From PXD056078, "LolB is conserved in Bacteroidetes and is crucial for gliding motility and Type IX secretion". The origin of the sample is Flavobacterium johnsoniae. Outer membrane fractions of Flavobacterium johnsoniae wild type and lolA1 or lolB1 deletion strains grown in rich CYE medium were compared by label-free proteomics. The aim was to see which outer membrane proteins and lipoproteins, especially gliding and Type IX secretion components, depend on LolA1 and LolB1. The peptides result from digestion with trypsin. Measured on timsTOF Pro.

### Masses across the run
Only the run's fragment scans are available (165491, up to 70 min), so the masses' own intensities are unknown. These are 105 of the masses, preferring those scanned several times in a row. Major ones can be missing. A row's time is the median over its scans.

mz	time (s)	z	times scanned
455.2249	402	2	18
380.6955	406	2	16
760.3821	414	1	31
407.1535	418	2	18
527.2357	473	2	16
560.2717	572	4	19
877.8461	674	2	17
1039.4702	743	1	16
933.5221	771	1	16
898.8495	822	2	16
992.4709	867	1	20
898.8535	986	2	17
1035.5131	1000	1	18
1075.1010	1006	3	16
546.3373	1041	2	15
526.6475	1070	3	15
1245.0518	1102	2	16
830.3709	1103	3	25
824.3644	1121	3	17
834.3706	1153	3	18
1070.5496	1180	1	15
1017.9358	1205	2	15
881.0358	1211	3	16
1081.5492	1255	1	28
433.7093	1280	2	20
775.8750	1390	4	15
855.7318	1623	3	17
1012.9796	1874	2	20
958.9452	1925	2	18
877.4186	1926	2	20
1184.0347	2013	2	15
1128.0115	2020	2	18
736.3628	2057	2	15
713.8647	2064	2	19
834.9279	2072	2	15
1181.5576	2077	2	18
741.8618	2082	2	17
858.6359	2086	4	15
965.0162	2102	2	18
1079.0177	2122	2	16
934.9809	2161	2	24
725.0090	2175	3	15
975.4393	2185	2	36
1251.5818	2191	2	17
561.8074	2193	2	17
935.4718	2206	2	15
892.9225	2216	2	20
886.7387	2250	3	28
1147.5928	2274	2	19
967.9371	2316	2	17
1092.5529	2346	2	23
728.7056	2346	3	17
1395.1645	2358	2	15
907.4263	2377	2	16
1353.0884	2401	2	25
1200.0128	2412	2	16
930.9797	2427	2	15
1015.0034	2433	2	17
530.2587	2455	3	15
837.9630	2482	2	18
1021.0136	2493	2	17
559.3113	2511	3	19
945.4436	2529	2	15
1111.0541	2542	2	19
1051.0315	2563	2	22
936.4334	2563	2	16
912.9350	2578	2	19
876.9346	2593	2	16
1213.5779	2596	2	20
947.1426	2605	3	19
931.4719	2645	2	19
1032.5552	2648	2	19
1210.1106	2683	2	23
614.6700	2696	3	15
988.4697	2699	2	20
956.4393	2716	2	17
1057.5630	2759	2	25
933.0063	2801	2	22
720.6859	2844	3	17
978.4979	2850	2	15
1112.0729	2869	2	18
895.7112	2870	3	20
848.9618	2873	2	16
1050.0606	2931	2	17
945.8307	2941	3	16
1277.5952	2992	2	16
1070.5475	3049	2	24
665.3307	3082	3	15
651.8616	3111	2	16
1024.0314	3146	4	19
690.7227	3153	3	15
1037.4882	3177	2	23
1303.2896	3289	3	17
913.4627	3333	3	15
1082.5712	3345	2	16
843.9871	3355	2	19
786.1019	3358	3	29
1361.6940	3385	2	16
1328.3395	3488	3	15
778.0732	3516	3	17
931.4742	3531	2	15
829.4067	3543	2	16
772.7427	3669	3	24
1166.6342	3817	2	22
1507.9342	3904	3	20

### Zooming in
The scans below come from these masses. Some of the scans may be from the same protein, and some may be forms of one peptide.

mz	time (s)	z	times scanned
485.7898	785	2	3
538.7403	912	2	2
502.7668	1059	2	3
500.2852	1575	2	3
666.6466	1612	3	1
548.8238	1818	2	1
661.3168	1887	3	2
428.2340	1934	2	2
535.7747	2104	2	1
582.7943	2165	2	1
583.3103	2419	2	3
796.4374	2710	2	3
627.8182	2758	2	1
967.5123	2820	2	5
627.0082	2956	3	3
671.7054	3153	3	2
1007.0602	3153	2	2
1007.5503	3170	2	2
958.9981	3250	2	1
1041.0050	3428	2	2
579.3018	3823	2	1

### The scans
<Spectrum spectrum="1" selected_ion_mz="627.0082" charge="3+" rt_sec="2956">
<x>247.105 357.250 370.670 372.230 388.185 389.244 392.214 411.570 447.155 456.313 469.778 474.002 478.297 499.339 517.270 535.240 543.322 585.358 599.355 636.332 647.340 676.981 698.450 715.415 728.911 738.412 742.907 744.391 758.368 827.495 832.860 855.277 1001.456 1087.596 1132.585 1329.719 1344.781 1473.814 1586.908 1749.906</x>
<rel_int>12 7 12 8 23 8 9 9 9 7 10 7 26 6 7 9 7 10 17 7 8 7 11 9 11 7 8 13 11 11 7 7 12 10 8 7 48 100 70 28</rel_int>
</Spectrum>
Labelled peaks: y3 at 357.250, y4 at 456.313, y5 at 585.358, y6 at 698.450, y7 at 827.495, y8++ at 478.297, y10++ at 599.355, y11 at 1344.781, y12 at 1473.814, y13 at 1586.908, b4 at 535.240, y8-NH3++ at 469.778, y12-NH3++ at 728.911, b3-H2O at 388.185
Top hit: EYIEFIEKEIEVPIK
Posterior probability: 99%
Other possibilities: none

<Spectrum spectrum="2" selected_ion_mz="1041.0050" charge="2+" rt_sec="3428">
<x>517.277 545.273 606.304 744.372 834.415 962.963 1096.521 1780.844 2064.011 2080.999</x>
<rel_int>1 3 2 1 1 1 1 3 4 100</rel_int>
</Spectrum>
Labelled peaks: y6 at 606.304, y8 at 834.415, y10 at 1096.521, y18++ at 962.963, b6 at 545.273, a6 at 517.277, prec at 2080.999
Top hit: VGSGPFPTELFDEVGATMAR
Posterior probability: 90%
Other possibilities: none

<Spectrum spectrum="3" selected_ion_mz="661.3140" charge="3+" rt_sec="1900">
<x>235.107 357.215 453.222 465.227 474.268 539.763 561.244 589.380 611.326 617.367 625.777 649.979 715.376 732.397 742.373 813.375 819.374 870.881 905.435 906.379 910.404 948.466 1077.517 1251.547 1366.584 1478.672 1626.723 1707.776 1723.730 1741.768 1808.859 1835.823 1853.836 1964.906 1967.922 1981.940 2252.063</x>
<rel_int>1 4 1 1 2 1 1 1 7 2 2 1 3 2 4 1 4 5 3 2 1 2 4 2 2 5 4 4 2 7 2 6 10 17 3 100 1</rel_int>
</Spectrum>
Labelled peaks: y4 at 474.268, y5 at 611.326, y6 at 742.373, y7 at 905.435, y7++ at 453.222, y10++ at 625.777, y12 at 1478.672, y13++ at 813.375, y14++ at 870.881, y15 at 1853.836, b3 at 357.215, b5 at 617.367, b6 at 732.397, b8 at 948.466, b9 at 1077.517, b14 at 1707.776, b15 at 1835.823, y14-NH3 at 1723.730, b6-NH3 at 715.376, prec at 1981.940
Top hit: KLDFIDSEEYMHQAQK
Posterior probability: 99%
Other possibilities: none

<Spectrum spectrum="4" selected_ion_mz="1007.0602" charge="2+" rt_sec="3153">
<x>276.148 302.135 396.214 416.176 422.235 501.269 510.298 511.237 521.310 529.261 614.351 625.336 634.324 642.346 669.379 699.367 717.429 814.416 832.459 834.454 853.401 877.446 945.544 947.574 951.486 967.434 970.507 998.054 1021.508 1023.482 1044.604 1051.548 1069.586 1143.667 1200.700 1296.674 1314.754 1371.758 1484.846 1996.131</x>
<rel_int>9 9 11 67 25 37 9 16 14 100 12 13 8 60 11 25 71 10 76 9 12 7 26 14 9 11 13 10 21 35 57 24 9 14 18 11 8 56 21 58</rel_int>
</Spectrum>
Labelled peaks: y3 at 422.235, y4 at 521.310, y6 at 717.429, y7 at 832.459, y8 at 945.544, y9 at 1044.604, y10 at 1143.667, y11 at 1200.700, y12 at 1314.754, y13 at 1371.758, y14 at 1484.846, b3 at 302.135, b4 at 416.176, b5 at 529.261, b6 at 642.346, b7 at 699.367, b13 at 1296.674, b9-NH3 at 853.401, b10-H2O at 951.486, b11-NH3 at 1051.548, a5 at 501.269, a6 at 614.351, prec-H2O++ at 998.054
Top hit: DSVNIIGNGVVIDPVVFQK
Posterior probability: 99%
Other possibilities: none

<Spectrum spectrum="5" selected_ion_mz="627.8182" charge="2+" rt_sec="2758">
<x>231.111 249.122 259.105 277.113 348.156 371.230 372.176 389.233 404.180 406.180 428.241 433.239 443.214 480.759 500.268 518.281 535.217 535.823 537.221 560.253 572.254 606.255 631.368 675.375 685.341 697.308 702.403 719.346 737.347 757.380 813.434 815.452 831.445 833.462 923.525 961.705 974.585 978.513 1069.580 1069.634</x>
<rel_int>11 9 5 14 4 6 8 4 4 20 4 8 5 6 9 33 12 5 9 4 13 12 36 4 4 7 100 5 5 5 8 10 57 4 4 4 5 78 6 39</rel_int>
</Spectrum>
Labelled peaks: y3 at 389.233, y4 at 518.281, y5 at 631.368, y6 at 702.403, y7 at 831.445, y8 at 978.513, b2 at 277.113, b6 at 737.347, y3-H2O at 371.230, y4-H2O at 500.268, y7-H2O at 813.434, y8-H2O++ at 480.759, b2-H2O at 259.105, b3-H2O at 406.180, b4-H2O at 535.217, b5-H2O at 606.255, b6-H2O at 719.346, a2 at 249.122, int(FEA) at 348.156, int(IEE) at 372.176, int(EAIE) at 443.214
Top hit: EFFEAIEELK
Posterior probability: 99%
Other possibilities: none

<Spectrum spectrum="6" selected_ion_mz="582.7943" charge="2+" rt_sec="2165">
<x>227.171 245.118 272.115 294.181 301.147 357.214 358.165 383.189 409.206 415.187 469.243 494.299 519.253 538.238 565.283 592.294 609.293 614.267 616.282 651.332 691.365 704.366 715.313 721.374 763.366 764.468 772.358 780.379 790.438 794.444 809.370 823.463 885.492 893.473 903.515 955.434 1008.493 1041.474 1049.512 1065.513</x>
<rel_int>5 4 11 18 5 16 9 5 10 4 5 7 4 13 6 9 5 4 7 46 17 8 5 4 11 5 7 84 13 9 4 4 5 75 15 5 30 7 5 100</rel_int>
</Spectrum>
Labelled peaks: y2 at 294.181, y3 at 409.206, y5 at 651.332, y6 at 780.379, y7 at 893.473, y8 at 1008.493, y9 at 1065.513, y6-NH3 at 763.366
Top hit: VGDIELEDFK
Posterior probability: 99%
Other possibilities: none

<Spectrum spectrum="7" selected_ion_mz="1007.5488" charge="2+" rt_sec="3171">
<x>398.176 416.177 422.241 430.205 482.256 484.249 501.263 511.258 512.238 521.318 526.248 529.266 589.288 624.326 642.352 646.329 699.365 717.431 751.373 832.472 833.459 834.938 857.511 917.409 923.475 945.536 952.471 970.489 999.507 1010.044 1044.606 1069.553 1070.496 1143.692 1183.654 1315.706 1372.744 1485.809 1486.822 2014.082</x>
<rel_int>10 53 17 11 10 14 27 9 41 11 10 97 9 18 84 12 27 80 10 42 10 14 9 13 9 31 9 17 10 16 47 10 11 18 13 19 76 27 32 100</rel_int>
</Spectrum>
Compared with scan 4, this peptide measures about 0.98 Da heavier. The peaks in common include scan 4's b7, y3, y4, y6, y7, y8, y9 and y10. Moved by the same mass: scan 4's y12 to 1315.706, y13 to 1372.744, y14 to 1485.809.
Labelled peaks: y3 at 422.241, y4 at 521.318, y6 at 717.431, y7 at 832.472, y8 at 945.536, y9 at 1044.606, y10 at 1143.692, y12 at 1315.706, y13 at 1372.744, y14 at 1485.809, b4 at 416.177, b5 at 529.266, b6 at 642.352, b7 at 699.365, b10 at 970.489, b11 at 1069.553, y11-NH3 at 1183.654, b5-H2O at 511.258, b5-NH3 at 512.238, b6-H2O at 624.326, b10-H2O at 952.471, prec at 2014.082, y14 M+1 at 1486.822
Top hit: DSVNIIGN[Deamidated]GVVIDPVVFQK
Posterior probability: 95%
Other possibilities: none

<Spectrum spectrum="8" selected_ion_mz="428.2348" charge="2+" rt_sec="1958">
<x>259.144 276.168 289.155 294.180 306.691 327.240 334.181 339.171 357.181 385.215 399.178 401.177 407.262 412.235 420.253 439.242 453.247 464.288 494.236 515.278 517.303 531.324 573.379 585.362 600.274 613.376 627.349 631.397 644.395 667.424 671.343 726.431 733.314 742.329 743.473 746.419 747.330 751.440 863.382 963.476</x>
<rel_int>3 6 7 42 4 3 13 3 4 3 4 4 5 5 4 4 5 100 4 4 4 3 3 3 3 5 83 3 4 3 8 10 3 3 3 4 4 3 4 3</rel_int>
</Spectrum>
Labelled peaks: y2 at 294.180, y3 at 407.262, y4 at 464.288, y5 at 627.349, y6 at 726.431, y2-H2O at 276.168
Top hit: EVYGIFK
Posterior probability: 99%
Other possibilities: none

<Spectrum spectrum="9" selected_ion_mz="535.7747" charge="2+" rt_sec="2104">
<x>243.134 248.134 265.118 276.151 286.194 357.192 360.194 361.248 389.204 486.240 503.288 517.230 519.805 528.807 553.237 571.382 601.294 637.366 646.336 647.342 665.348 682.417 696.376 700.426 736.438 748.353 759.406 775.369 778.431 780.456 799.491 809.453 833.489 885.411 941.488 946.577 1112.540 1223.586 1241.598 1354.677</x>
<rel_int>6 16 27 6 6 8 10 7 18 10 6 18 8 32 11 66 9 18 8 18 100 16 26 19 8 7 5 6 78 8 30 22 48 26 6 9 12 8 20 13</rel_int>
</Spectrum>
Labelled peaks: y2 at 276.151, y5 at 665.348, y6 at 778.431, y7 at 941.488, y5-H2O at 647.342, b4-H2O at 517.230, a2 at 265.118, int(IEFI) at 503.288
Top hit: EYIEFIEK
Posterior probability: 85%
Other possibilities: something unlisted (15%)

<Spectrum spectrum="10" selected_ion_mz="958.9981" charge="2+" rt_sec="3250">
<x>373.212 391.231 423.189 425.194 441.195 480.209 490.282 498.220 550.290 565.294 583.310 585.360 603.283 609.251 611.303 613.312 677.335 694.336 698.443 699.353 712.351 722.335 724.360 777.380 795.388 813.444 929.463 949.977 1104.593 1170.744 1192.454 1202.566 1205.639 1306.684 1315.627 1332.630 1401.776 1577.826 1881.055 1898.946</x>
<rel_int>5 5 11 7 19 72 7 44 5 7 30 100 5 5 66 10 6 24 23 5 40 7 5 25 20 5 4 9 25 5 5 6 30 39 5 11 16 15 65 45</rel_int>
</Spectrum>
Labelled peaks: y5 at 585.360, y6 at 698.443, y9 at 1104.593, y10 at 1205.639, y11 at 1306.684, y14 at 1577.826, b4 at 441.195, b5 at 498.220, b6 at 611.303, b7 at 712.351, b12 at 1332.630, b4-H2O at 423.189, b5-H2O at 480.209, b7-H2O at 694.336, b8-H2O at 795.388, a6 at 583.310
Top hit: [Gln->pyro-Glu]-QDLTGLTTYDQLPVELK
Posterior probability: 99%
Other possibilities: none

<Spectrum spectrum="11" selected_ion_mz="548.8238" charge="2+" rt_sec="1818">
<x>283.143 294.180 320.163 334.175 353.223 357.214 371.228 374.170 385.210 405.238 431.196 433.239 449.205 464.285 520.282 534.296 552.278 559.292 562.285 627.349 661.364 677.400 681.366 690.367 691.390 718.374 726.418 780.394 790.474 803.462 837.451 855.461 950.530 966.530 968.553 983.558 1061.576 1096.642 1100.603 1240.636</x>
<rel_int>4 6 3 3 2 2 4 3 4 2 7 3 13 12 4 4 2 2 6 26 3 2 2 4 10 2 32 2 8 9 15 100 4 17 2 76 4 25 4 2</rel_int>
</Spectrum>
Compared with scan 8, the neutral mass is about 241.18 Da heavier. Recurring here: that scan's y2, y4, y5 and y6.
Labelled peaks: y2 at 294.180, y4 at 464.285, y5 at 627.349, y6 at 726.418, y7 at 855.461, y8 at 983.558, b3 at 371.228, b7 at 803.462, b8 at 950.530, y7-H2O at 837.451, y8-NH3 at 966.530, prec at 1096.642, int(YGI) at 334.175, int(KEV) at 357.214, int(EVYG) at 449.205
Top hit: IKEVYGIFK
Posterior probability: 99%
Other possibilities: none

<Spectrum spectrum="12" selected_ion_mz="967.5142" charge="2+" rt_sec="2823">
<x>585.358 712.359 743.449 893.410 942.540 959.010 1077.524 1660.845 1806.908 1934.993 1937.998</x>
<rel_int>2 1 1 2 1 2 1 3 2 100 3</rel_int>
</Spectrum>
Labelled peaks: y5 at 585.358, b7-NH3 at 712.359, prec-NH3++ at 959.010
Top hit: QDLTGLTTYDQLPVELK
Posterior probability: 60%
Other possibilities: something unlisted (40%)

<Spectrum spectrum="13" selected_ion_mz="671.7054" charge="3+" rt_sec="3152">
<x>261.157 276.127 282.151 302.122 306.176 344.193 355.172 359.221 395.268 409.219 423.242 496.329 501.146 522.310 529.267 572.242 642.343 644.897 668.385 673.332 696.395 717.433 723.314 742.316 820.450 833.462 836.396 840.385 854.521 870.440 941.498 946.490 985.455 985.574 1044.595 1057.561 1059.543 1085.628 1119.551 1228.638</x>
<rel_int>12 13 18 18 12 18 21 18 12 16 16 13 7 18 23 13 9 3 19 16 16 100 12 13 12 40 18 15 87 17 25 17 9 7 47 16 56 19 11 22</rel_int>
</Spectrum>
Same neutral mass as scan 4, at another charge and at about the same time. The peaks in common include scan 4's b5, b6, y6 and y9.
Labelled peaks: y4++ at 261.157, y6 at 717.433, y6++ at 359.221, y9 at 1044.595, b5 at 529.267, b6 at 642.343, b9 at 870.440
Top hit: DSVNIIGNGVVIDPVVFQK
Posterior probability: 90%
Other possibilities: none

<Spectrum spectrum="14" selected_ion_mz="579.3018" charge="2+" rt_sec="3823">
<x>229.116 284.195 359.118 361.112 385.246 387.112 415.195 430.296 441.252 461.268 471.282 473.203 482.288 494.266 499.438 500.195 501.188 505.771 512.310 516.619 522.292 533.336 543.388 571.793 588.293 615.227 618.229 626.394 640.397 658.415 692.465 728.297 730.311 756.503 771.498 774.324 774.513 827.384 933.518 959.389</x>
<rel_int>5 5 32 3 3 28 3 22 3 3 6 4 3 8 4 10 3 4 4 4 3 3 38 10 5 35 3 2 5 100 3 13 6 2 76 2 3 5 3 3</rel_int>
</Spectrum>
Labelled peaks: y4 at 430.296, y5 at 543.388, y6 at 658.415, y7 at 771.498, b3 at 387.112, b4 at 500.195, b5 at 615.227, b6 at 728.297, b7 at 827.384, y6-H2O at 640.397, a3 at 359.118, int(LVA) at 284.195, int(WLD) at 415.195
Top hit: C[Pyro-carbamidomethyl]GWLDLVALK
Posterior probability: 70%
Other possibilities: something unlisted (30%)

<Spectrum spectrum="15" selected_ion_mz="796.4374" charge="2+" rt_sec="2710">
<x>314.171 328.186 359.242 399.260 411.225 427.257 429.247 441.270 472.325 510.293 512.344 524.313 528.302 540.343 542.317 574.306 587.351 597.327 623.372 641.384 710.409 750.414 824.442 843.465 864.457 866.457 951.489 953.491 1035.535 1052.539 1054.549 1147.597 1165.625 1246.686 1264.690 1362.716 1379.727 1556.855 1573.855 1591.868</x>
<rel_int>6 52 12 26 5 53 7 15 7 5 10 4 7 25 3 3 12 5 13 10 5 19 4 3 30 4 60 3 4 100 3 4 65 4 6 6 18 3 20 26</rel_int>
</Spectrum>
Labelled peaks: y3 at 359.242, y4 at 472.325, y5 at 587.351, y6 at 750.414, y7 at 864.457, y8 at 951.489, y9 at 1052.539, y10 at 1165.625, y11 at 1264.690, y12 at 1379.727, b3 at 328.186, b4 at 427.257, b5 at 540.343, b6 at 641.384, y10-H2O at 1147.597, y10-H2O++ at 574.306, y11-H2O at 1246.686, b6-H2O at 623.372, b7-H2O at 710.409, b8-H2O at 824.442, a4 at 399.260, a5 at 512.344, prec at 1591.868, int(VDV) at 314.171
Top hit: IVDVLTSNYDIIAR
Posterior probability: 99%
Other possibilities: none

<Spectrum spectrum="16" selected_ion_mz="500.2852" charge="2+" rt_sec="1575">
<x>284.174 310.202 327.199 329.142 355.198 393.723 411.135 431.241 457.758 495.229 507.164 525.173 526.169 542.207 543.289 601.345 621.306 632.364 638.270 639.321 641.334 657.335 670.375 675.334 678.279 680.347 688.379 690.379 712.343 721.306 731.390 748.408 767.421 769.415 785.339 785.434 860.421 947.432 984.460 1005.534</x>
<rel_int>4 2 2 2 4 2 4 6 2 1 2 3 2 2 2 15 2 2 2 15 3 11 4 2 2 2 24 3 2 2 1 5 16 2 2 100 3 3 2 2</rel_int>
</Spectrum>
Labelled peaks: y2 at 284.174, y3 at 431.241, y5 at 601.345, y6 at 688.379, y7 at 785.434, y6-H2O at 670.375, y7-H2O at 767.421, int(IPSG) at 355.198
Top hit: TIPSGIFHK
Posterior probability: 99%
Other possibilities: none

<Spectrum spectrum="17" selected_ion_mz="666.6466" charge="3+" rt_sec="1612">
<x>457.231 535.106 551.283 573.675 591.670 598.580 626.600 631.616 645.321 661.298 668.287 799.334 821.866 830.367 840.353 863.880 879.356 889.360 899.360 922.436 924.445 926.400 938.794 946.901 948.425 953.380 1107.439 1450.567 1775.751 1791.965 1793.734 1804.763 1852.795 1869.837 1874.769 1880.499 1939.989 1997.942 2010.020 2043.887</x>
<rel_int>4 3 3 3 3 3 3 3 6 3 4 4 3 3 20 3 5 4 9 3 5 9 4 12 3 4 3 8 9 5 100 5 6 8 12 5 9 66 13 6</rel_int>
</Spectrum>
Labelled peaks: y15 at 1869.837, b15++ at 926.400, y15-NH3 at 1852.795
Top hit: KLDFIDSEEYM[Oxidation]HQAQK
Posterior probability: 60%
Other possibilities: something unlisted (40%)

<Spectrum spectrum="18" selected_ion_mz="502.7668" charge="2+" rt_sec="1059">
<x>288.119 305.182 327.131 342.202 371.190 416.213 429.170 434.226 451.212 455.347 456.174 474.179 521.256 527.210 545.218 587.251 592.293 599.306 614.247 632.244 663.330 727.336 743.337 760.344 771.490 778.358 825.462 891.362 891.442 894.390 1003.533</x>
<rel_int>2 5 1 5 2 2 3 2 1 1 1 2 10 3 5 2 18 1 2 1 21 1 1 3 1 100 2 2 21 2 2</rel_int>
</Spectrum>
Labelled peaks: y3 at 305.182, y4 at 434.226, y5 at 521.256, y6 at 592.293, y7 at 663.330, y8 at 778.358, y9 at 891.442, b3 at 342.202, y4-H2O at 416.213, y8-H2O at 760.344, int(ASE) at 288.119, int(LDAA) at 371.190
Top hit: LLDAASEASK
Posterior probability: 99%
Other possibilities: none

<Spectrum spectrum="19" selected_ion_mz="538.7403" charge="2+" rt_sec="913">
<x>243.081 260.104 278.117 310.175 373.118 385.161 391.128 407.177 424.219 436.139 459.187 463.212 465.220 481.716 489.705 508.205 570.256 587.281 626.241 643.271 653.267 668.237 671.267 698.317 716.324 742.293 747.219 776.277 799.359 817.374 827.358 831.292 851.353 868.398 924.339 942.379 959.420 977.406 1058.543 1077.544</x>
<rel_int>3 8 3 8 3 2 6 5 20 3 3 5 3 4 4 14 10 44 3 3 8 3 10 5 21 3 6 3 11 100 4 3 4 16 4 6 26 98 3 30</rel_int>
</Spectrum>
Labelled peaks: y2 at 310.175, y3 at 424.219, y4 at 587.281, y5 at 716.324, y6 at 817.374, y7 at 977.406, b2 at 260.104, b5 at 653.267, y4-NH3 at 570.256, y5-H2O at 698.317, y6-H2O at 799.359, int(C[Carbamidomethyl]TE-H2O) at 373.118, int(C[Carbamidomethyl]TE) at 391.128, int(TEYN) at 508.205
Top hit: VC[Carbamidomethyl]TEYNYK
Posterior probability: 99%
Other possibilities: none

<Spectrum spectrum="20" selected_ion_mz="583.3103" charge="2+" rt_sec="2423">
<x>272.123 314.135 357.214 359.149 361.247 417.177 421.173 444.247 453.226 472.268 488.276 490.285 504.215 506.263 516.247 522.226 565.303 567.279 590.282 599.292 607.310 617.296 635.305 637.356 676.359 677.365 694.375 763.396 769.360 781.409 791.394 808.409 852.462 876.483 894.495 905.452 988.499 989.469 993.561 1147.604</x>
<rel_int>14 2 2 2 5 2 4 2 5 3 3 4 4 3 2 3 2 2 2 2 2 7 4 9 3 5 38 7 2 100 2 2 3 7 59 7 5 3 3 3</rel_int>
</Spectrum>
Labelled peaks: y3 at 361.247, y4 at 490.285, y5 at 637.356, y6 at 694.375, y7 at 781.409, y8 at 894.495, y9 at 993.561, b3 at 272.123, y4-H2O at 472.268, y6-H2O at 676.359, y7-H2O at 763.396, y8-H2O at 876.483, y9-H2O++ at 488.276, int(VLSG) at 357.214, int(SGFE) at 421.173
Top hit: GDVLSGFETLK
Posterior probability: 99%
Other possibilities: none

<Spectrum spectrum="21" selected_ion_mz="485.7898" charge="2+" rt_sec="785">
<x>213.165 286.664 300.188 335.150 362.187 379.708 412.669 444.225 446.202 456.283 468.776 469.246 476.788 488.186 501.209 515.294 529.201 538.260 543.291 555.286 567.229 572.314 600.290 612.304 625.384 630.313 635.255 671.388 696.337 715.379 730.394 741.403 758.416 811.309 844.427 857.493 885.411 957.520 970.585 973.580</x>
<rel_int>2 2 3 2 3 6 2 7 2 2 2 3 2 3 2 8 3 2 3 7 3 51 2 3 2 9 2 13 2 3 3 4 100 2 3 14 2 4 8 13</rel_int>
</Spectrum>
Labelled peaks: y4 at 515.294, y5 at 572.314, y5++ at 286.664, y6 at 671.388, y7 at 758.416, y7++ at 379.708, y8 at 857.493, b3 at 300.188, b5 at 456.283, y5-NH3 at 555.286, y7-NH3 at 741.403, prec-H2O++ at 476.788
Top hit: IVSVGPDRK
Posterior probability: 99%
Other possibilities: none

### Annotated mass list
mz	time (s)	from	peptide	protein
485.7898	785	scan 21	IVSVGPDRK	purA
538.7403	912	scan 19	VC[Carbamidomethyl]TEYNYK	purA
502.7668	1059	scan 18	LLDAASEASK	purA
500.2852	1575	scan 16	TIPSGIFHK	purA
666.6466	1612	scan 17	KLDFIDSEEYM[Oxidation]HQAQK (uncertain)	purA, if the peptide is right
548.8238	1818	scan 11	IKEVYGIFK	purA
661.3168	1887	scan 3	KLDFIDSEEYMHQAQK	purA
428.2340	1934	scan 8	EVYGIFK	purA
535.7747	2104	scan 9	EYIEFIEK	purA
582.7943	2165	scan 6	VGDIELEDFK	purA
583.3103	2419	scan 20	GDVLSGFETLK	purA
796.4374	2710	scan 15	IVDVLTSNYDIIAR	purA
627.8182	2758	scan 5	EFFEAIEELK	purA
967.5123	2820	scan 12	QDLTGLTTYDQLPVELK (uncertain)	purA, if the peptide is right
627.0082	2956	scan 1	EYIEFIEKEIEVPIK	purA
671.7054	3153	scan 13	DSVNIIGNGVVIDPVVFQK	purA
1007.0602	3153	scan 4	DSVNIIGNGVVIDPVVFQK	purA
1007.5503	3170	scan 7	DSVNIIGN[Deamidated]GVVIDPVVFQK	purA
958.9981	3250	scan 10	[Gln->pyro-Glu]-QDLTGLTTYDQLPVELK	purA
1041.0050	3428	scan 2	VGSGPFPTELFDEVGATMAR	purA
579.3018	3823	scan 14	C[Pyro-carbamidomethyl]GWLDLVALK (uncertain)	purA, if the peptide is right

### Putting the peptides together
- Scans 1, 2, 3, 4, 5, 6, 7, 8, 9, 10, 11, 13, 15, 16, 18, 19, 20 and 21: 16 peptides of Adenylosuccinate synthetase (purA, A5FHR3). These scans cover residues 19-32, 54-81, 112-121, 148-157, 188-213, 259-267, 273-292, 332-350 and 378-418 of its 423 residues. Scans 12, 14 and 17 may belong here too.